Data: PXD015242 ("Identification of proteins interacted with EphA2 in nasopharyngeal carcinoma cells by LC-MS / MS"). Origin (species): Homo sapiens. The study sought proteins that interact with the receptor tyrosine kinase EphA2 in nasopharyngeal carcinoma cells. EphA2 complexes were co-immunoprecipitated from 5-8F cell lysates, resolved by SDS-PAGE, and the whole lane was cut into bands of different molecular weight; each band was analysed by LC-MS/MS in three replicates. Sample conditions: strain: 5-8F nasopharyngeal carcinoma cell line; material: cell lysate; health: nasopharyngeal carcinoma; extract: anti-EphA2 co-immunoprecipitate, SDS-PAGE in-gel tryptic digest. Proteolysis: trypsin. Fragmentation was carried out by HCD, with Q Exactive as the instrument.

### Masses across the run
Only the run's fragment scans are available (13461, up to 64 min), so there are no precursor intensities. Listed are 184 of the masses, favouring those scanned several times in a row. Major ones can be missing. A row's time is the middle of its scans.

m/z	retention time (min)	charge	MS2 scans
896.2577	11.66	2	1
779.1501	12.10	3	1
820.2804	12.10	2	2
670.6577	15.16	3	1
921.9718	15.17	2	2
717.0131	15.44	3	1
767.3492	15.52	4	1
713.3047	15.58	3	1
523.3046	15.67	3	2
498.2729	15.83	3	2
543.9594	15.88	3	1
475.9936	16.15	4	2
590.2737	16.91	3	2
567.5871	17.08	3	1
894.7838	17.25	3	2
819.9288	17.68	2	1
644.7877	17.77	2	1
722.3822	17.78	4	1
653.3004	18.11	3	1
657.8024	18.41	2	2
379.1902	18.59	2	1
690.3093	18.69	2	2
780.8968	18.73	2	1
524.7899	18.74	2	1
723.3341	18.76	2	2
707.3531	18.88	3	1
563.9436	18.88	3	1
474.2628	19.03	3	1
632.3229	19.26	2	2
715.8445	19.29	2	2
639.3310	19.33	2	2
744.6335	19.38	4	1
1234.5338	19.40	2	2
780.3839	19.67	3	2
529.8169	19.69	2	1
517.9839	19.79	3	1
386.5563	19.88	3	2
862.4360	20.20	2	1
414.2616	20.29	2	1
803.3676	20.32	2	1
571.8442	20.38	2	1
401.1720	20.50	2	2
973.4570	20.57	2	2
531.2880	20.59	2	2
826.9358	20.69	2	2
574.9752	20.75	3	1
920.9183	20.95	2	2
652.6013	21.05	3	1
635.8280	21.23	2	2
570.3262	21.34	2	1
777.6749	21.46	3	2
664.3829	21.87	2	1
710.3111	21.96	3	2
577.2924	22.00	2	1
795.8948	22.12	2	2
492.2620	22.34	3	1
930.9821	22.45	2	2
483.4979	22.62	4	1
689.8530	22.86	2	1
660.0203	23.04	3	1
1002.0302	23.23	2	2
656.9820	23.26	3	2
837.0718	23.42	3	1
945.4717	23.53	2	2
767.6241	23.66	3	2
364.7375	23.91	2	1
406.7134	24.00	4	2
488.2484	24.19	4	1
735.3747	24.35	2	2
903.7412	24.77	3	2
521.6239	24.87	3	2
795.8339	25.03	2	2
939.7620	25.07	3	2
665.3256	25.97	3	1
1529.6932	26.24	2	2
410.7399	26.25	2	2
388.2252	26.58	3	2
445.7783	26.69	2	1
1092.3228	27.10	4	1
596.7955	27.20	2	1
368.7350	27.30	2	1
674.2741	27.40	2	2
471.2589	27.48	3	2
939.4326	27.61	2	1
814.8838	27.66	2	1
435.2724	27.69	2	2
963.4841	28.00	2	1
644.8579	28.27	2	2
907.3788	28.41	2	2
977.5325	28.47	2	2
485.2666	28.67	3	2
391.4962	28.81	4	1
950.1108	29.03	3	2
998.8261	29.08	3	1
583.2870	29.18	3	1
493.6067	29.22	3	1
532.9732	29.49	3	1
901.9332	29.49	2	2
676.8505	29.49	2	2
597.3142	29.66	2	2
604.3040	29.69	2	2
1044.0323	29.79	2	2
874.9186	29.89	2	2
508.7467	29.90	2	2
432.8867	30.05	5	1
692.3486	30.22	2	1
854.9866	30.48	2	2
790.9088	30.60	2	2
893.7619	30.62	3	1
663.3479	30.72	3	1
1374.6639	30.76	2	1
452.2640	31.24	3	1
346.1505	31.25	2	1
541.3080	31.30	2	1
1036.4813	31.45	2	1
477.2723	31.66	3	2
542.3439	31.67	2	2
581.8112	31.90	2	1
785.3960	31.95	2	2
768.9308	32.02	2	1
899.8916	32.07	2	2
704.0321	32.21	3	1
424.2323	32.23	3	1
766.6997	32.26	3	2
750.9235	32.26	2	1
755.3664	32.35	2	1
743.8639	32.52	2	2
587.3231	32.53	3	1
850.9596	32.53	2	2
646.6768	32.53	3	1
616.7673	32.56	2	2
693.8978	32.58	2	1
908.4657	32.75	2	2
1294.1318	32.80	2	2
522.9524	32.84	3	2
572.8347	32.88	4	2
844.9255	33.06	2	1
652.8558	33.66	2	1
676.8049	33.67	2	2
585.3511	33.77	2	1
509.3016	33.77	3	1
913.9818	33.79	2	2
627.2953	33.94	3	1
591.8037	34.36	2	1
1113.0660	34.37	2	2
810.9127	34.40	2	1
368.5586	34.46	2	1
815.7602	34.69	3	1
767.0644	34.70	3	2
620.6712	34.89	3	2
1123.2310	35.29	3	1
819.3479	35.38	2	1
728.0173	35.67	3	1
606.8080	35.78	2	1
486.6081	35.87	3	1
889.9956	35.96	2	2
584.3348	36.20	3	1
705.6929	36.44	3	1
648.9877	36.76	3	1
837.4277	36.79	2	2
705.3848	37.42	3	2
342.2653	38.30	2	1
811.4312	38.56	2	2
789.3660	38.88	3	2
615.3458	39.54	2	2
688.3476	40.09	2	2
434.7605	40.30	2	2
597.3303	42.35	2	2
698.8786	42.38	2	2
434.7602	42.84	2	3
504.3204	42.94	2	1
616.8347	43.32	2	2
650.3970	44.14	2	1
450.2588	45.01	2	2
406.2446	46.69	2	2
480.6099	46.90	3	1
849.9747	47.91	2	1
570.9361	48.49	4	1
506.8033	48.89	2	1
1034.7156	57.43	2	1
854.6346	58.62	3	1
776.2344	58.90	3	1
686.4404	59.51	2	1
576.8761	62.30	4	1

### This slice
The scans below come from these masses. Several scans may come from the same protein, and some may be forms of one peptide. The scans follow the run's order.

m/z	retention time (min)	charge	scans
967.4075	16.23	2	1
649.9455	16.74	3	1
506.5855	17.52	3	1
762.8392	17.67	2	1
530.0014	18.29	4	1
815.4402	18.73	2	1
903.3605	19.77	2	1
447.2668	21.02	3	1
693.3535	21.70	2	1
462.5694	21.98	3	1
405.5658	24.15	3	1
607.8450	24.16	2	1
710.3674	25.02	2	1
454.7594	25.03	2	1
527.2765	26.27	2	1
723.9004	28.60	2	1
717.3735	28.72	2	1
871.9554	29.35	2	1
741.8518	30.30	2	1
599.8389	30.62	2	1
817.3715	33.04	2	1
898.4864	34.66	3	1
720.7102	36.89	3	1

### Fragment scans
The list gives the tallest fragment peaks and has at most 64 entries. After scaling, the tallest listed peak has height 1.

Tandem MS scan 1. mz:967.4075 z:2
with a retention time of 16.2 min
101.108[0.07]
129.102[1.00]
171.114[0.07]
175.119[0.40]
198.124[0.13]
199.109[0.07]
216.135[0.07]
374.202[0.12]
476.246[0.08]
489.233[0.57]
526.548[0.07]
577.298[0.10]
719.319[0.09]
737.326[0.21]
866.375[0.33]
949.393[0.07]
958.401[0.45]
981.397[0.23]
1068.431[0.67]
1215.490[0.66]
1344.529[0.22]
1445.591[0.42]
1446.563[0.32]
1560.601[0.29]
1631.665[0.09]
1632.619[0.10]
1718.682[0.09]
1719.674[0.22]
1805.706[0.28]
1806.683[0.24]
Fragment annotation:
  101.11 a1
  175.12 y1
  198.12 b2-H2O
  199.11 b2-NH3
  216.14 b2
  374.20 b4
  476.25 y4
  489.23 b5
  577.30 y5
  719.32 b7
  737.33 y6
  866.38 b8
  958.40 precursor-H2O++
  981.40 y8
  1068.43 b10
  1215.49 y10
  1344.53 y11
  1445.59 y12
  1560.60 y13
  1631.67 y14
  1718.68 y15
  1805.71 y16
Sequence: KSSADTEFSDEC[Carbamidomethyl]TTAER [99%]
From: 3'-5' RNA helicase YTHDC2 (YTHDC2, Q9H6S0)

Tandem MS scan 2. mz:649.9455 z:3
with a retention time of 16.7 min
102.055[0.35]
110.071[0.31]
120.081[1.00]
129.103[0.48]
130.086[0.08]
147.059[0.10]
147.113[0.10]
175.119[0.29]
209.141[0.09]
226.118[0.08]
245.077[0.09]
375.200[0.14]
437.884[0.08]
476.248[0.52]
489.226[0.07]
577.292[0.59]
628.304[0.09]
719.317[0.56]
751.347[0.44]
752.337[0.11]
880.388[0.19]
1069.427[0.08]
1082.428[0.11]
Relative to scan 1, this peptide measures about 14.01 Da heavier. Recurring here: scan 1's b5, b7, y1, y4 and y5. Moved by the same mass: that scan's y6 to 751.35.
Fragment annotation:
  102.06 immonium E
  120.08 immonium F
  175.12 y1
  245.08 int. DE
  375.20 y3
  476.25 y4
  489.23 b5
  577.29 y5
  719.32 b7
  751.35 y6
  880.39 y7
  1082.43 y9
Sequence: KSSADTEFSDEC[Propionamide]TTAER [90%]
From: 3'-5' RNA helicase YTHDC2 (YTHDC2, Q9H6S0)

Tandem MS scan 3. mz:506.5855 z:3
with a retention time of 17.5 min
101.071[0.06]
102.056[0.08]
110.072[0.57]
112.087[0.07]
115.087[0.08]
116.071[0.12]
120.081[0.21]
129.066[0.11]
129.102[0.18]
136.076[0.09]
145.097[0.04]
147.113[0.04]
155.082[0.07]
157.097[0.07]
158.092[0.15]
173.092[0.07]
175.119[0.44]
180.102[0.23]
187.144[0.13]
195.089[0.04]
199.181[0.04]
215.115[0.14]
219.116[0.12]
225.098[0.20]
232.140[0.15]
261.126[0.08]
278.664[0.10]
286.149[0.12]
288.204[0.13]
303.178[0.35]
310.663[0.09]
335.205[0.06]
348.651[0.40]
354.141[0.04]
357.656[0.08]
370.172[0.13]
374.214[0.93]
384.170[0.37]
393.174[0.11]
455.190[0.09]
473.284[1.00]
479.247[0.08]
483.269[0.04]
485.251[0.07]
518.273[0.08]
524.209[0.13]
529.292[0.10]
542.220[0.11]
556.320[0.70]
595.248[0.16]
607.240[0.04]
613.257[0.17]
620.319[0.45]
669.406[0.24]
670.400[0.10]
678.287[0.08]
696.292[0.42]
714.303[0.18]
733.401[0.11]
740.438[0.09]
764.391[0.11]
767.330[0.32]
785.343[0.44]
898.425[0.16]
Fragment annotation:
  101.07 int. AG-CO
  102.06 immonium E
  110.07 immonium H
  112.09 immonium R-NH3
  129.07 int. AG
  145.10 int. AT-CO
  155.08 int. AT-H2O
  158.09 y1-NH3
  173.09 int. AT
  175.12 y1
  215.12 y2-NH3
  225.10 b2
  232.14 y2
  261.13 int. LM[Oxidation]
  278.66 y6-CH4SO++
  286.15 y3-NH3
  303.18 y3
  310.66 y6++
  348.65 b7-H2O++
  354.14 b3
  357.66 b7++
  374.21 y4
  384.17 b8-H2O++
  393.17 b8++
  455.19 b4
  473.28 y5
  485.25 precursor-CH4SO+++
  524.21 b5-H2O
  542.22 b5
  556.32 y6-CH4SO
  595.25 b6-H2O
  613.26 b6
  620.32 y6
  669.41 y7-CH4SO
  696.29 b7-H2O
  714.30 b7
  733.40 y7
  740.44 y8-CH4SO
  767.33 b8-H2O
  785.34 b8
  898.43 b9
Sequence: HSETSATALM[Oxidation]VAAGR [99%]
From: 3'-5' RNA helicase YTHDC2 (YTHDC2, Q9H6S0)

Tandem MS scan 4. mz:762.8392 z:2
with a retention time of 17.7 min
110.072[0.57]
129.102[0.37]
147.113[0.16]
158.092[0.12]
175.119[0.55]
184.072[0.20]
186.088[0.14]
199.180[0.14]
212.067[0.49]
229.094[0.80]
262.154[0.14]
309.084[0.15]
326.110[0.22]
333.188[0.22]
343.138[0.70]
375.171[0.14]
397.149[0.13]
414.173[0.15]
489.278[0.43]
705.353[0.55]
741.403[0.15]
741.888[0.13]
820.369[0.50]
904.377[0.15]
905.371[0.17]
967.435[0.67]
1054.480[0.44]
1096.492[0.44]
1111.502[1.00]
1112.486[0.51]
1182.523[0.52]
Fragment annotation:
  158.09 y1-NH3
  175.12 y1
  186.09 int. NA
  212.07 b2-NH3
  229.09 b2
  262.15 y2
  326.11 b3-NH3
  333.19 y3
  343.14 b3
  397.15 b4-NH3
  414.17 b4
  489.28 y5
  705.35 y7
  1054.48 y10
  1111.50 y11
Sequence: NNNAGSFDSEGVASR [99%]
From: Protein cordon-bleu (COBL, O75128)

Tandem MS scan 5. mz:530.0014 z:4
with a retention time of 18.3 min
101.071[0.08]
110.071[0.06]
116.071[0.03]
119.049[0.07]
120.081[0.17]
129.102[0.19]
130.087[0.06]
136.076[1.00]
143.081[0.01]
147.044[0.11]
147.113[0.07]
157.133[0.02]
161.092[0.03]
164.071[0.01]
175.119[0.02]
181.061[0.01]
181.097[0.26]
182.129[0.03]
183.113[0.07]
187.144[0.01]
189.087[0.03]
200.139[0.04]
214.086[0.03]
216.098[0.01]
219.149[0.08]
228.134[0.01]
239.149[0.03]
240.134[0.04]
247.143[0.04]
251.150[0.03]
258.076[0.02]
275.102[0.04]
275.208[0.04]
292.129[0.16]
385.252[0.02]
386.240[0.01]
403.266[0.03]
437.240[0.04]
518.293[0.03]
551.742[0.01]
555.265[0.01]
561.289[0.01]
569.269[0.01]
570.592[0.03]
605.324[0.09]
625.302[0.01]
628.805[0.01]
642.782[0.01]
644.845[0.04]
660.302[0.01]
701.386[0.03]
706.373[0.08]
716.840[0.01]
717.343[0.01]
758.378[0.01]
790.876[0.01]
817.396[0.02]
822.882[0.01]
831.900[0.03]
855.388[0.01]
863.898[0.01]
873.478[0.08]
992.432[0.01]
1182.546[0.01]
Fragment annotation:
  101.07 immonium Q
  110.07 immonium H
  120.08 immonium F
  129.10 y1-H2O
  130.09 y1-NH3
  136.08 immonium Y
  147.11 y1
  161.09 int. TS-CO
  189.09 int. TS
  200.14 int. QV-CO
  219.15 int. VF-CO
  228.13 int. QV
  247.14 int. VF
  251.15 int. LH
  275.10 b2-NH3
  275.21 y2
  292.13 b2
  386.24 y3-NH3
  403.27 y3
  518.29 y4
  605.32 y5
  660.30 y11++
  706.37 y6
  716.84 y12++
  717.34 y12++ M+1
  831.90 y14-CH4SO++
  855.39 y14-NH3++
  863.90 y14++
  1182.55 y10
Sequence: YQVFM[Oxidation]LHSNM[Oxidation]QTSDQKK [99%]
From: 3'-5' RNA helicase YTHDC2 (YTHDC2, Q9H6S0)

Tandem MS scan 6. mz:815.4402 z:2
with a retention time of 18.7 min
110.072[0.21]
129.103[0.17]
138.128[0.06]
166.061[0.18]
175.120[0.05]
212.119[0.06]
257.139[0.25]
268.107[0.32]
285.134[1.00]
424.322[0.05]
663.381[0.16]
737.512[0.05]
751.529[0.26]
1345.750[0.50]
Fragment annotation:
  110.07 immonium H
  129.10 y1-H2O
  257.14 a2
  285.13 b2
  663.38 y5
  1345.75 y12
Sequence: FHPASVLSQPQYKK [60%]
From: 3'-5' RNA helicase YTHDC2 (YTHDC2, Q9H6S0), if the peptide is right

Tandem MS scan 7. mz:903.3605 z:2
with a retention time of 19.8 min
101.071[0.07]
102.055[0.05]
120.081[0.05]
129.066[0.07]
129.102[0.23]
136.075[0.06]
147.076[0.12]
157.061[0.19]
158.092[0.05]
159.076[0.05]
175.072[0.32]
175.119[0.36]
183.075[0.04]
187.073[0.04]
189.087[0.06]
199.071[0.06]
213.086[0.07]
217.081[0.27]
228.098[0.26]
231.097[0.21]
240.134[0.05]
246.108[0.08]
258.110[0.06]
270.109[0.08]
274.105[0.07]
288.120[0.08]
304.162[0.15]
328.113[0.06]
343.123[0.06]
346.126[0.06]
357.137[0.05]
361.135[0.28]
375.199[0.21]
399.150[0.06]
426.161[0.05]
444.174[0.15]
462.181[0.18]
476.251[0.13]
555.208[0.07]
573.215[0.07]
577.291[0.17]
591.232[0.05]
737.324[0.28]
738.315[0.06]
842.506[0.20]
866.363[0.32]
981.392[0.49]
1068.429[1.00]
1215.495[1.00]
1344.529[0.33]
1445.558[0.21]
Relative to scan 1, the neutral mass is about 128.09 Da lighter. The peaks in common include scan 1's y1, y4, y5, y6, y8, y10 and y11. Shifted by that mass: scan 1's b4 to 246.11 (b3 here), b5 to 361.14 (b4 here), b7 to 591.23 (b6 here).
Fragment annotation:
  102.06 immonium E
  120.08 immonium F
  147.08 a2
  157.06 b2-H2O
  158.09 y1-NH3
  159.08 int. SA
  175.07 b2
  175.12 y1
  187.07 int. AD
  189.09 int. DT-CO
  199.07 int. DT-H2O
  213.09 int. TE-H2O
  217.08 int. DT
  228.10 b3-H2O
  231.10 int. TE
  246.11 b3
  270.11 int. ADT-H2O
  274.11 int. SAD
  288.12 int. ADT
  304.16 y2
  328.11 int. DTE-H2O
  343.12 b4-H2O
  346.13 int. DTE
  361.14 b4
  375.20 y3
  444.17 b5-H2O
  462.18 b5
  476.25 y4
  573.22 b6-H2O
  577.29 y5
  591.23 b6
  737.32 y6
  866.36 y7
  981.39 y8
  1068.43 y9
  1215.50 y10
  1344.53 y11
Sequence: SSADTEFSDEC[Carbamidomethyl]TTAER [99%]
From: 3'-5' RNA helicase YTHDC2 (YTHDC2, Q9H6S0)

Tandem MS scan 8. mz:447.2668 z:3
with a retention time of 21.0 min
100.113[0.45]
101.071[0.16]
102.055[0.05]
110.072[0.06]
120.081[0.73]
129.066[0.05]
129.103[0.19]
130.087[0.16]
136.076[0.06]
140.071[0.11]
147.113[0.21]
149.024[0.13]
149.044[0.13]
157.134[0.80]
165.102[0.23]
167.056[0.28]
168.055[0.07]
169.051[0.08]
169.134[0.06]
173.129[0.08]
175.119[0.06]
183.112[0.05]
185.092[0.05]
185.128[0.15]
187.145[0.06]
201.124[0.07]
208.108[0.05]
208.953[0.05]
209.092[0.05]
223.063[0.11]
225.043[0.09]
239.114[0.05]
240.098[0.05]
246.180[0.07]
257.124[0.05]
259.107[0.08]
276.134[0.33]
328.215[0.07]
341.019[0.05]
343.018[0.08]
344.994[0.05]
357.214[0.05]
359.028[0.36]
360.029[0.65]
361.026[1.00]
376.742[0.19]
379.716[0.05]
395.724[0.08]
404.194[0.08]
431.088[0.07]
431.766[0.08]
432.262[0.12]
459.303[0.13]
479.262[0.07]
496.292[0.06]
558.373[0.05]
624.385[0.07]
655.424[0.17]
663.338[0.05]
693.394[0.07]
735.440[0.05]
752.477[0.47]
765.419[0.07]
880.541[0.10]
Fragment annotation:
  101.07 immonium Q
  120.08 immonium F
  129.10 y1-H2O
  130.09 y1-NH3
  147.11 y1
  157.13 a2
  185.13 b2
  328.22 y6++
  376.74 y7++
  404.19 int. FQQ
  432.26 y8-NH3++
  459.30 y4
  496.29 y9-NH3++
  558.37 y5
  655.42 y6
  752.48 y7
  880.54 y8
Sequence: AIFQQPPVGVRK [99%]
From: ATP-dependent RNA helicase DHX30 (DHX30, Q7L2E3)

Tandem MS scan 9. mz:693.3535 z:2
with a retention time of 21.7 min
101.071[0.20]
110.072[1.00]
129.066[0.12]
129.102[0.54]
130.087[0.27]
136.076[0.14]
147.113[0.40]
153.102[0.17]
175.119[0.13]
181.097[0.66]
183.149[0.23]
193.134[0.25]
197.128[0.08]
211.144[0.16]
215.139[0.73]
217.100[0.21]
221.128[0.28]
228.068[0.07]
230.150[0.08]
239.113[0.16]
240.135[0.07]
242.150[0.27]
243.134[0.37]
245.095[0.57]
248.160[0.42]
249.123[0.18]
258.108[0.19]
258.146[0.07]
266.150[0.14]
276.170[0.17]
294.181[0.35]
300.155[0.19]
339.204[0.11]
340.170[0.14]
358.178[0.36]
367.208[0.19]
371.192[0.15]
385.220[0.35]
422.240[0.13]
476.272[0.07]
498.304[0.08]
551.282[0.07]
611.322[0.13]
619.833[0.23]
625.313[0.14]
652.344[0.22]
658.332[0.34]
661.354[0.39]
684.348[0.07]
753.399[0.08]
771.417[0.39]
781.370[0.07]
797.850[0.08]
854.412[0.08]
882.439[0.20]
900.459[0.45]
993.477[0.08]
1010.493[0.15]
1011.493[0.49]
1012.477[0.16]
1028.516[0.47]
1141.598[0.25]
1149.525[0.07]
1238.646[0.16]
Fragment annotation:
  101.07 immonium Q
  110.07 immonium H
  129.10 y1-H2O
  130.09 y1-NH3
  147.11 y1
  181.10 b2-CH4SO
  183.15 int. PL-CO
  211.14 int. PL
  215.14 int. EL-CO
  217.10 a2
  230.15 y2-H2O
  239.11 int. HT
  242.15 int. LQ
  243.13 int. EL
  245.10 b2
  248.16 y2
  258.11 int. QE
  294.18 b3-CH4SO
  339.20 int. PLQ
  340.17 b3-H2O
  358.18 b3
  367.21 y3-H2O
  371.19 int. LQE
  385.22 y3
  422.24 b4-CH4SO
  498.30 y4
  551.28 b5-CH4SO
  611.32 y10-NH3++
  619.83 y10++
  658.33 y5
  684.35 precursor-H2O++
  753.40 y6-H2O
  771.42 y6
  882.44 y7-H2O
  900.46 y7
  1010.49 y8-H2O
  1011.49 y8-NH3
  1028.52 y8
  1141.60 y9
  1238.65 y10
Sequence: M[Oxidation]PLQELC[Carbamidomethyl]LHTK [99%]
From: 3'-5' RNA helicase YTHDC2 (YTHDC2, Q9H6S0)

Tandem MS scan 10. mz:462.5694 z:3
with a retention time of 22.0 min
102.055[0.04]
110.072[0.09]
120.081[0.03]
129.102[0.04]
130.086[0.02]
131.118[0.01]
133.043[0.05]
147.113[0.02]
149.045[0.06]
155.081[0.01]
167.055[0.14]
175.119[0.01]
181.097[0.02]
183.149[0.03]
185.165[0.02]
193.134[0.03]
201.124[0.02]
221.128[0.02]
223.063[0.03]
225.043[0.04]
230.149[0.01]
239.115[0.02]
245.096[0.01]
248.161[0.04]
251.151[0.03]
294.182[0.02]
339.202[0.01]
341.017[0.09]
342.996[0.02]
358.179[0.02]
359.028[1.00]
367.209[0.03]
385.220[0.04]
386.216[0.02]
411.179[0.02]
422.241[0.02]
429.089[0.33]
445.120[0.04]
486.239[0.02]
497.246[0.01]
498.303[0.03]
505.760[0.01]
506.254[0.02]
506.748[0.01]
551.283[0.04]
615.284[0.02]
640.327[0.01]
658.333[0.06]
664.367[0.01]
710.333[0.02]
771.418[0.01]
The same neutral mass as scan 9, in a different charge state and at about the same time. The peaks in common include scan 9's b2, b3, y1, y2, y3, y4, y5 and y6.
Fragment annotation:
  102.06 immonium E
  110.07 immonium H
  129.10 y1-H2O
  130.09 y1-NH3
  133.04 immonium C(cam)
  147.11 y1
  181.10 b2-CH4SO
  230.15 y2-H2O
  245.10 b2
  248.16 y2
  294.18 b3-CH4SO
  358.18 b3
  367.21 y3-H2O
  385.22 y3
  386.22 y6++
  422.24 b4-CH4SO
  486.24 b4
  498.30 y4
  505.76 y8-H2O++
  506.25 y8-NH3++
  551.28 b5-CH4SO
  615.28 b5
  640.33 y5-H2O
  658.33 y5
  664.37 b6-CH4SO
  771.42 y6
Sequence: M[Oxidation]PLQELC[Carbamidomethyl]LHTK [99%]
From: 3'-5' RNA helicase YTHDC2 (YTHDC2, Q9H6S0)

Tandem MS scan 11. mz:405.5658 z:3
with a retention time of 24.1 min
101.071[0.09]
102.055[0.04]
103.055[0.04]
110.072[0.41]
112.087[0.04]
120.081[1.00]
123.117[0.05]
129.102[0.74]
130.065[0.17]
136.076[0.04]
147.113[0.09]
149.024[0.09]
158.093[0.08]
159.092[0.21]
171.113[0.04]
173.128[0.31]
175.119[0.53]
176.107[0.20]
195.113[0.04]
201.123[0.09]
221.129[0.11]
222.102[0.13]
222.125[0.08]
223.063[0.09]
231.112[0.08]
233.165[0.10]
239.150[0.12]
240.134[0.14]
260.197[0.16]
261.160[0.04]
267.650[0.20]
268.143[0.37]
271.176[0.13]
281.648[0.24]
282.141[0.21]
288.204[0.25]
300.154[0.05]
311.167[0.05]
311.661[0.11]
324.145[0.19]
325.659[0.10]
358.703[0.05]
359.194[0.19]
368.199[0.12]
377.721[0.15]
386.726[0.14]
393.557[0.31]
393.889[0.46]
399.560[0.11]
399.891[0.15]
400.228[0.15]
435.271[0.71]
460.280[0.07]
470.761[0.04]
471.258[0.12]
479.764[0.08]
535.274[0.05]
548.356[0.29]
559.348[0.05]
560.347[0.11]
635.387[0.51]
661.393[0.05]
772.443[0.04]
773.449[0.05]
Fragment annotation:
  101.07 a1
  110.07 immonium H
  112.09 immonium R-NH3
  120.08 b2-H2O++
  158.09 y1-NH3
  159.09 immonium W
  173.13 int. SL-CO
  175.12 y1
  201.12 int. SL
  222.13 b3++
  233.17 int. LF-CO
  239.15 b2-H2O
  240.13 b2-NH3
  261.16 int. LF
  271.18 y2-NH3
  281.65 b4-H2O++
  282.14 b4-NH3++
  288.20 y2
  324.15 int. WH
  325.66 b5-NH3++
  377.72 y6-H2O++
  386.73 y6++
  399.56 precursor-H2O+++
  399.89 precursor-NH3+++
  400.23 precursor-NH3+++ M+1
  435.27 y3
  470.76 y7-H2O++
  471.26 y7-NH3++
  479.76 y7++
  548.36 y4
  635.39 y5
  772.44 y6
Sequence: QKWHSLFLR [99%]
From: 3'-5' RNA helicase YTHDC2 (YTHDC2, Q9H6S0)

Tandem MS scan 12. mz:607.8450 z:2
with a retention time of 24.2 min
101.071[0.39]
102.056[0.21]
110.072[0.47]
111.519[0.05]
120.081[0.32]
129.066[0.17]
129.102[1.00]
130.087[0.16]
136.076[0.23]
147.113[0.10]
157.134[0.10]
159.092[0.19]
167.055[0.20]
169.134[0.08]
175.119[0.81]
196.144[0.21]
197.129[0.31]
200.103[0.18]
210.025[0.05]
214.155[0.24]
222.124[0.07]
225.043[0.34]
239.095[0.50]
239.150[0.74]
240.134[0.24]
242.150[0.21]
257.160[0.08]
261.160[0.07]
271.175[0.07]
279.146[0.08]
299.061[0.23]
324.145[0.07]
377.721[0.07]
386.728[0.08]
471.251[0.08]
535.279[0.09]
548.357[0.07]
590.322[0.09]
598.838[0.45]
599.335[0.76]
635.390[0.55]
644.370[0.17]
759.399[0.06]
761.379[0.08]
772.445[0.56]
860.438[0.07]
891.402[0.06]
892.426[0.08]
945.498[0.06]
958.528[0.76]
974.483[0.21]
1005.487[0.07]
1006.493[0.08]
The same neutral mass as scan 11, at another charge and at about the same time. Shared peaks include scan 11's y1, y4, y5, y6 and y6++.
Fragment annotation:
  101.07 a1
  110.07 immonium H
  120.08 immonium F
  159.09 immonium W
  175.12 y1
  239.15 b2-H2O
  240.13 b2-NH3
  257.16 b2
  261.16 int. LF
  271.18 y2-NH3
  324.15 int. WH
  377.72 y6-H2O++
  386.73 y6++
  471.25 y7-NH3++
  548.36 y4
  598.84 precursor-H2O++
  599.34 precursor-NH3++
  635.39 y5
  772.45 y6
  958.53 y7
Sequence: QKWHSLFLR [99%]
From: 3'-5' RNA helicase YTHDC2 (YTHDC2, Q9H6S0)

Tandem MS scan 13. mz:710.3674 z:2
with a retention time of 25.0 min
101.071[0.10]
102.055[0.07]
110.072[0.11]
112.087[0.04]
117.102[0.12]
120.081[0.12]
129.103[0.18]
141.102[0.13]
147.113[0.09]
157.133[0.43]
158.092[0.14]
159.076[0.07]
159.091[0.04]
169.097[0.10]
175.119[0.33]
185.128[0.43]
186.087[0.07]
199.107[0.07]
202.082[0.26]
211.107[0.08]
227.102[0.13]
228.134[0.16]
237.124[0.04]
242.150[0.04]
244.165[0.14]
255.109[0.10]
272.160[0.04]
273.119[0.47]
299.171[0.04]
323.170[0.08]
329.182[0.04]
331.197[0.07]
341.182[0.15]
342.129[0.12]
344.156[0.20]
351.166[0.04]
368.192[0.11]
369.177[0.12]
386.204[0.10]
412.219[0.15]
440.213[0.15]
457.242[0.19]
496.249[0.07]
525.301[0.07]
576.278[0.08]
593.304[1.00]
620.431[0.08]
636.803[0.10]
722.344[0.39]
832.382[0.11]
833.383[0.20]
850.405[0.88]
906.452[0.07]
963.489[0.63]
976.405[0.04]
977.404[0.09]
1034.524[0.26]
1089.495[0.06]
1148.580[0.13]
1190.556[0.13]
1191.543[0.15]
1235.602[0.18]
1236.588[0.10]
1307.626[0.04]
Fragment annotation:
  101.07 immonium Q
  102.06 immonium E
  112.09 immonium R-NH3
  120.08 immonium F
  157.13 a2
  158.09 y1-NH3
  159.08 int. AS
  175.12 y1
  185.13 b2
  186.09 int. NA
  199.11 int. EP-CO
  202.08 int. SN
  227.10 int. EP
  242.15 int. LQ
  244.17 a3
  255.11 int. ASN-H2O
  272.16 b3
  273.12 int. ASN
  299.17 int. NAL
  344.16 int. ASNA
  368.19 b4-H2O
  369.18 b4-NH3
  386.20 b4
  440.21 b5-NH3
  457.24 b5
  496.25 y4
  576.28 y5-NH3
  593.30 y5
  722.34 y6
  833.38 y7-NH3
  850.41 y7
  963.49 y8
  1034.52 y9
  1148.58 y10
  1235.60 y11
Sequence: LASNALQEPSSFR [99%]
From: 3'-5' RNA helicase YTHDC2 (YTHDC2, Q9H6S0)

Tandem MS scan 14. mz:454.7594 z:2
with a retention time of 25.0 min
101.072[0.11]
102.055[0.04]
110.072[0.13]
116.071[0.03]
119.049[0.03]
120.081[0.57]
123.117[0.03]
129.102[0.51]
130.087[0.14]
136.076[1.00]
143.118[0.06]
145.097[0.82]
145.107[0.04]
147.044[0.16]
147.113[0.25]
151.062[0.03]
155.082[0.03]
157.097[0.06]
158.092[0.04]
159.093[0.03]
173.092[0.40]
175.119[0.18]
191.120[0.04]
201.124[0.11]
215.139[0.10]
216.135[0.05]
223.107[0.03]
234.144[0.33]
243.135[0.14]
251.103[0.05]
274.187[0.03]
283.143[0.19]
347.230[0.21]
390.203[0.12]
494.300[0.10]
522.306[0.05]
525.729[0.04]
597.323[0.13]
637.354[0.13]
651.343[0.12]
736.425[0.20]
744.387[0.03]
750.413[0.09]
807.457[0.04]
Fragment annotation:
  120.08 immonium F
  129.10 y1-H2O
  130.09 y1-NH3
  145.10 a2
  147.11 y1
  155.08 b2-H2O
  173.09 b2
  201.12 int. LS
  215.14 int. VE[Methyl]-CO
  216.14 y2-H2O
  234.14 y2
  243.14 int. VE[Methyl]
  347.23 y3
  390.20 int. VE[Methyl]F
  494.30 y4
  637.35 y5
  736.43 y6
  744.39 b7-H2O
  807.46 y7
Sequence: TAVE[Methyl]FLSK [90%]
From: ATP-dependent RNA helicase DHX30 (DHX30, Q7L2E3)

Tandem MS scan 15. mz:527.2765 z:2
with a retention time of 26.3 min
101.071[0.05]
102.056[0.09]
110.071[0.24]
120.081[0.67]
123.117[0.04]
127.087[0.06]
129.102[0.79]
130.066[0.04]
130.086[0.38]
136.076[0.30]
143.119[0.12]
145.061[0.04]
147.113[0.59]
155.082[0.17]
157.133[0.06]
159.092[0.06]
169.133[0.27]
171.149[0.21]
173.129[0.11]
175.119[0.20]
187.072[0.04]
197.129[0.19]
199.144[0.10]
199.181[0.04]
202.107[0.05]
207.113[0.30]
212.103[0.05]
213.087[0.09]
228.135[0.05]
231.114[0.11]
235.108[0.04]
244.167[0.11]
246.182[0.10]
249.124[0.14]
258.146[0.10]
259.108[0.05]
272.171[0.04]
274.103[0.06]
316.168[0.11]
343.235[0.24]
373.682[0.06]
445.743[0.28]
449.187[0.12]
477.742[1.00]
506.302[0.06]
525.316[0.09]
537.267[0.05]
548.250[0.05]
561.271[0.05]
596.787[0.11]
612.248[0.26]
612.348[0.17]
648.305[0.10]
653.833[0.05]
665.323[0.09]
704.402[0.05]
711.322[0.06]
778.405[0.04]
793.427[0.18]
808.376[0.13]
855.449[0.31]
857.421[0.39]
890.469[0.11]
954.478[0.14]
Fragment annotation:
  120.08 immonium F
  127.09 int. PG-CO
  129.10 y1-H2O
  130.09 y1-NH3
  136.08 immonium Y
  147.11 y1
  155.08 int. PG
  169.13 a2
  197.13 b2
  246.18 y2
  343.24 y3
  445.74 y8-CH4SO++
  449.19 int. PGFM[Oxidation]
  477.74 y8++
  506.30 y4
  548.25 b5
  612.25 int. PGFM[Oxidation]Y
  711.32 b6
  793.43 y7-CH4SO
  808.38 b7
  857.42 y7
  954.48 y8
Sequence: VPGFM[Oxidation]YPVK [99%]
From: ATP-dependent RNA helicase DHX30 (DHX30, Q7L2E3)

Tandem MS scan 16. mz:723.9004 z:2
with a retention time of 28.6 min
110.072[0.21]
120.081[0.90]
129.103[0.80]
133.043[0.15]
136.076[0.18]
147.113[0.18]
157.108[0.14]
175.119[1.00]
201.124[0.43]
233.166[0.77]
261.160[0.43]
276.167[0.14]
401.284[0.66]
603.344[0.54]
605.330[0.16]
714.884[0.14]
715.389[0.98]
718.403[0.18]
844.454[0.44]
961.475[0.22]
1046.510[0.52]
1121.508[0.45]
Fragment annotation:
  157.11 y1-H2O
  175.12 y1
  201.12 int. IS
  401.28 y3
  603.34 y5
  714.88 precursor-H2O++
  715.39 precursor-NH3++
  844.45 b8
  1046.51 b10
Sequence: RATISLSDSDLLR [90%]
From: ATP-dependent RNA helicase DHX30 (DHX30, Q7L2E3)

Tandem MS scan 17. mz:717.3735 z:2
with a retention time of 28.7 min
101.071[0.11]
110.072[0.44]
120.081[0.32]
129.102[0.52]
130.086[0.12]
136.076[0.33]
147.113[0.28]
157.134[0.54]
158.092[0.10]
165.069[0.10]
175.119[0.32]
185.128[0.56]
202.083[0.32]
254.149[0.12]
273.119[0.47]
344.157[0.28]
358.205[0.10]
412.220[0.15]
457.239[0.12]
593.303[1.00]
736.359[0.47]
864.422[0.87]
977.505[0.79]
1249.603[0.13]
Compared with scan 13, this peptide measures about 14.01 Da heavier. Shared peaks include that scan's b2, b5, y1 and y5. Shifted by that mass: that scan's y6 to 736.36, y7 to 864.42, y8 to 977.51, y11 to 1249.60.
Fragment annotation:
  101.07 immonium Q
  120.08 immonium F
  157.13 a2
  158.09 y1-NH3
  175.12 y1
  185.13 b2
  202.08 int. SN
  254.15 b3-H2O
  273.12 int. ASN
  344.16 int. ASNA
  457.24 b5
  593.30 y5
  736.36 y6
  864.42 y7
  977.51 y8
  1249.60 y11
Sequence: LASNALQE[Methyl]PSSFR [90%]
From: 3'-5' RNA helicase YTHDC2 (YTHDC2, Q9H6S0)

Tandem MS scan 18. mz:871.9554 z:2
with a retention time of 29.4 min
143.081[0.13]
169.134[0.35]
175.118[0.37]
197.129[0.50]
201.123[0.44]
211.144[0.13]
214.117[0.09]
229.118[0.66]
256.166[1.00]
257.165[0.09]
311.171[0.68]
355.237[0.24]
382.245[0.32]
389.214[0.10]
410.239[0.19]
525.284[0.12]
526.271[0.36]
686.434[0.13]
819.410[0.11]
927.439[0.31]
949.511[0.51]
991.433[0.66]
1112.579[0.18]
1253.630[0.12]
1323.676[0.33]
Fragment annotation:
  143.08 b2
  175.12 y1
  256.17 b3
  355.24 b4
  389.21 y3
  526.27 y4
  949.51 y8
  1112.58 y9
  1323.68 y12-CH4SO
Sequence: AALVAGM[Oxidation]YPNLVHVDR picked at isotope +1 [99%]
From: 3'-5' RNA helicase YTHDC2 (YTHDC2, Q9H6S0)

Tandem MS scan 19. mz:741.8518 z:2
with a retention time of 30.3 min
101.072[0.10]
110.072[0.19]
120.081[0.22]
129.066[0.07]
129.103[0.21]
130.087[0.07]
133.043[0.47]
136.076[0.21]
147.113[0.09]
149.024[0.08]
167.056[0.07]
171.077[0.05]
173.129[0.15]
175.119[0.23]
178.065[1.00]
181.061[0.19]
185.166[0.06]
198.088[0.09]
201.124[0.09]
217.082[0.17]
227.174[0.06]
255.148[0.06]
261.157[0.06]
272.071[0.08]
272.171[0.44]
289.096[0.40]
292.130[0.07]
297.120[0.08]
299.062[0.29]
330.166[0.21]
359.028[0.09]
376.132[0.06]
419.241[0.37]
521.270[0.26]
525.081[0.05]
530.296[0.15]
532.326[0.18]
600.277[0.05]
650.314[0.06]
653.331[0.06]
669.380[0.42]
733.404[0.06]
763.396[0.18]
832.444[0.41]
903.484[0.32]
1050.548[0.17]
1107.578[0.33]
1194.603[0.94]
Fragment annotation:
  101.07 immonium Q
  110.07 immonium H
  120.08 immonium F
  133.04 a1
  136.08 immonium Y
  175.12 y1
  255.15 y2-NH3
  272.07 b2-NH3
  272.17 y2
  289.10 b2
  292.13 int. SGF
  376.13 b3
  419.24 y3
  532.33 y4
  653.33 y11-NH3++
  669.38 y5
  832.44 y6
  903.48 y7
  1050.55 y8
  1107.58 y9
  1194.60 y10
Sequence: C[Carbamidomethyl]QSGFAYHLFPR [99%]
From: ATP-dependent RNA helicase DHX30 (DHX30, Q7L2E3)

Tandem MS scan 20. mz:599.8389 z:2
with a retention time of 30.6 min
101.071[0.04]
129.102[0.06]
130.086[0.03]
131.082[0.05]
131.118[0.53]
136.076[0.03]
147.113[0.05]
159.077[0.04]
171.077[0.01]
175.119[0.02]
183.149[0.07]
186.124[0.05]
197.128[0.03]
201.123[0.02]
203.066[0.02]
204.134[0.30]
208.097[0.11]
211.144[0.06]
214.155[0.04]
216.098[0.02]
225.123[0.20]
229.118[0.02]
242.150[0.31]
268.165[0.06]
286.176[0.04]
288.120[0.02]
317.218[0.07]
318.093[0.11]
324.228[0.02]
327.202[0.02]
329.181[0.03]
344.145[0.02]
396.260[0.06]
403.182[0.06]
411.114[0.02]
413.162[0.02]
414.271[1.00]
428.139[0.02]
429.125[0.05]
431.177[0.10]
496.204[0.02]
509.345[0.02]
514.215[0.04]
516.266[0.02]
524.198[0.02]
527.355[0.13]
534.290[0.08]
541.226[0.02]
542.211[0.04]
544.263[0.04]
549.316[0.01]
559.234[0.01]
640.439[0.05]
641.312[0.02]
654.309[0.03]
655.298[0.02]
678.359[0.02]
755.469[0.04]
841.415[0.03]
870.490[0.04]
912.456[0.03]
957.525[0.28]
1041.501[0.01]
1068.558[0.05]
Fragment annotation:
  101.07 immonium Q
  129.10 y1-H2O
  130.09 y1-NH3
  147.11 y1
  183.15 int. LP-CO
  186.12 y2-H2O
  201.12 int. DI-CO
  203.07 int. SD
  204.13 y2
  211.14 int. LP
  214.16 a2
  216.10 int. QS
  225.12 b2-NH3
  229.12 int. DI
  242.15 b2
  268.17 int. PLG
  317.22 y3
  318.09 int. SDD
  324.23 int. ILP
  329.18 b3
  344.15 int. DDI
  396.26 y4-H2O
  414.27 y4
  431.18 int. SDDI
  527.36 y5
  534.29 y10-H2O++
  541.23 b5-H2O
  542.21 b5-NH3
  559.23 b5
  640.44 y6
  654.31 b6-H2O
  655.30 b6-NH3
  755.47 y7
  870.49 y8
  957.53 y9
  1068.56 y10-NH3
Sequence: LQSDDILPLGK [99%]
From: ATP-dependent RNA helicase DHX30 (DHX30, Q7L2E3)

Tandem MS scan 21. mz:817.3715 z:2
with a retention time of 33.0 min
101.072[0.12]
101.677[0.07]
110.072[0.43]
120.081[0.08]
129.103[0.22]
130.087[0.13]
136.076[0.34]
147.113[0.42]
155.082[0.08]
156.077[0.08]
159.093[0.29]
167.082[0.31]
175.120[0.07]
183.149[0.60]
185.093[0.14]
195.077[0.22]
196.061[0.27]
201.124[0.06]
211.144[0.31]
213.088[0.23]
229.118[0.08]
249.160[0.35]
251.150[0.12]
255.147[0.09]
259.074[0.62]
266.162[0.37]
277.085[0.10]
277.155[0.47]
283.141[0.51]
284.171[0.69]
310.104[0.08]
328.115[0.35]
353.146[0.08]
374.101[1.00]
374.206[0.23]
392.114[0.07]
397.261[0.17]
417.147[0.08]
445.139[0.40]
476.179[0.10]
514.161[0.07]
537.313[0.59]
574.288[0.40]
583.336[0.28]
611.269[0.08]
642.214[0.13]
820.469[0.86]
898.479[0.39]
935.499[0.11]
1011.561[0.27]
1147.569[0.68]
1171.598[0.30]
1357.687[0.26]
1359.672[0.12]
Fragment annotation:
  110.07 immonium H
  129.10 y1-H2O
  130.09 y1-NH3
  147.11 y1
  159.09 immonium W
  213.09 b2-CH4SO
  259.07 b2-H2O
  266.16 y2-H2O
  277.09 b2
  284.17 y2
  328.12 b3-CH4SO
  374.10 b3-H2O
  392.11 b3
  397.26 y3
  445.14 b4-H2O
  476.18 int. C[Carbamidomethyl]LSD
  583.34 y4
  898.48 y7
  1011.56 y8
  1171.60 y9
Sequence: EM[Oxidation]DAC[Carbamidomethyl]LSDIWLHK [99%]
From: 3'-5' RNA helicase YTHDC2 (YTHDC2, Q9H6S0)

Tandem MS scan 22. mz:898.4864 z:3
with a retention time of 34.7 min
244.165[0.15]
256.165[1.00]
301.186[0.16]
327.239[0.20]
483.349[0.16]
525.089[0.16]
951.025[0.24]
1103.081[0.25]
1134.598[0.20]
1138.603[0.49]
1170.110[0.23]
Fragment annotation:
  244.17 y2
  256.17 b3
  301.19 y3
  951.03 y17++
  1134.60 y20++
  1170.11 y21++
Sequence: AALVAGM[Oxidation]YPNLVHVDRENLVLTGPK [90%]
From: 3'-5' RNA helicase YTHDC2 (YTHDC2, Q9H6S0)

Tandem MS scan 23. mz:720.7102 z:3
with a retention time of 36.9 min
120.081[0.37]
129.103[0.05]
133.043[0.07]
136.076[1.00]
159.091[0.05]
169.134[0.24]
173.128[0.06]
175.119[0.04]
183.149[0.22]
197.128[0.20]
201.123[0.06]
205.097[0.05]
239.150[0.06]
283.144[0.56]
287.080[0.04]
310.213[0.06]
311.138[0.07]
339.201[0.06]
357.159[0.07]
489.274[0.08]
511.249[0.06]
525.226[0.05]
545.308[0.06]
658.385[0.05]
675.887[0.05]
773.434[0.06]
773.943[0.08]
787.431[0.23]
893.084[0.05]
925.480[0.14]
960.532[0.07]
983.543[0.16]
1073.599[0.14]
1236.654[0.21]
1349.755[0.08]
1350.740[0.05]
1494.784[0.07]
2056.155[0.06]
Fragment annotation:
  120.08 immonium F
  129.10 y1-H2O
  133.04 immonium C(cam)
  136.08 immonium Y
  169.13 int. PV-CO
  197.13 int. PV
  205.10 int. FG
  283.14 a2
  310.21 int. PVI
  311.14 b2
  357.16 int. C[Carbamidomethyl]PV
  773.43 y13++
  773.94 y13++ M+1
  925.48 y16++
  960.53 y8
  1073.60 y9
  1236.65 y10
  1349.76 y11
Sequence: YFGSC[Carbamidomethyl]PVIYIQGRPFEVK [90%]
From: 3'-5' RNA helicase YTHDC2 (YTHDC2, Q9H6S0)

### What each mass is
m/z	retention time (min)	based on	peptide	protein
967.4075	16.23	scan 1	KSSADTEFSDEC[Carbamidomethyl]TTAER	YTHDC2
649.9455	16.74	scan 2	KSSADTEFSDEC[Propionamide]TTAER	YTHDC2
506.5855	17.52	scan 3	HSETSATALM[Oxidation]VAAGR	YTHDC2
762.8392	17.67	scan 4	NNNAGSFDSEGVASR	COBL
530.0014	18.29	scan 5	YQVFM[Oxidation]LHSNM[Oxidation]QTSDQKK	YTHDC2
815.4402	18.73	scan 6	FHPASVLSQPQYKK (uncertain)	YTHDC2, if the peptide is right
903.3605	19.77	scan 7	SSADTEFSDEC[Carbamidomethyl]TTAER	YTHDC2
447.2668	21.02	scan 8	AIFQQPPVGVRK	DHX30
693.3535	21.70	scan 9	M[Oxidation]PLQELC[Carbamidomethyl]LHTK	YTHDC2
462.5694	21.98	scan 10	M[Oxidation]PLQELC[Carbamidomethyl]LHTK	YTHDC2
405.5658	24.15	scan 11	QKWHSLFLR	YTHDC2
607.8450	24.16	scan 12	QKWHSLFLR	YTHDC2
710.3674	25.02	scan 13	LASNALQEPSSFR	YTHDC2
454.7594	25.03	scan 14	TAVE[Methyl]FLSK	DHX30
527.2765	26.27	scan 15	VPGFM[Oxidation]YPVK	DHX30
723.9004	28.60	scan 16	RATISLSDSDLLR	DHX30
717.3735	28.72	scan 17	LASNALQE[Methyl]PSSFR	YTHDC2
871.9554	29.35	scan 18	AALVAGM[Oxidation]YPNLVHVDR picked at isotope +1	YTHDC2
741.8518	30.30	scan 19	C[Carbamidomethyl]QSGFAYHLFPR	DHX30
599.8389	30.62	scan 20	LQSDDILPLGK	DHX30
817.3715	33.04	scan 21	EM[Oxidation]DAC[Carbamidomethyl]LSDIWLHK	YTHDC2
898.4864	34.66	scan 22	AALVAGM[Oxidation]YPNLVHVDRENLVLTGPK	YTHDC2
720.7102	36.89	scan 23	YFGSC[Carbamidomethyl]PVIYIQGRPFEVK	YTHDC2

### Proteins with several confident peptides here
- Scans 1, 2, 3, 5, 7, 9, 10, 11, 12, 13, 17, 18, 21, 22 and 23: 11 peptides of 3'-5' RNA helicase YTHDC2 (YTHDC2, Q9H6S0). These scans cover residues 359-376, 468-480, 503-517, 656-672, 771-781, 973-997, 1069-1081, 1128-1136 and 1200-1216 of its 1430 residues. Scan 6 may belong here too.
- Scans 8, 14, 15, 16, 19 and 20: 6 peptides of ATP-dependent RNA helicase DHX30 (DHX30, Q7L2E3). These scans cover residues 378-388, 611-619, 715-726, 786-797, 831-838 and 1115-1127 of its 1194 residues.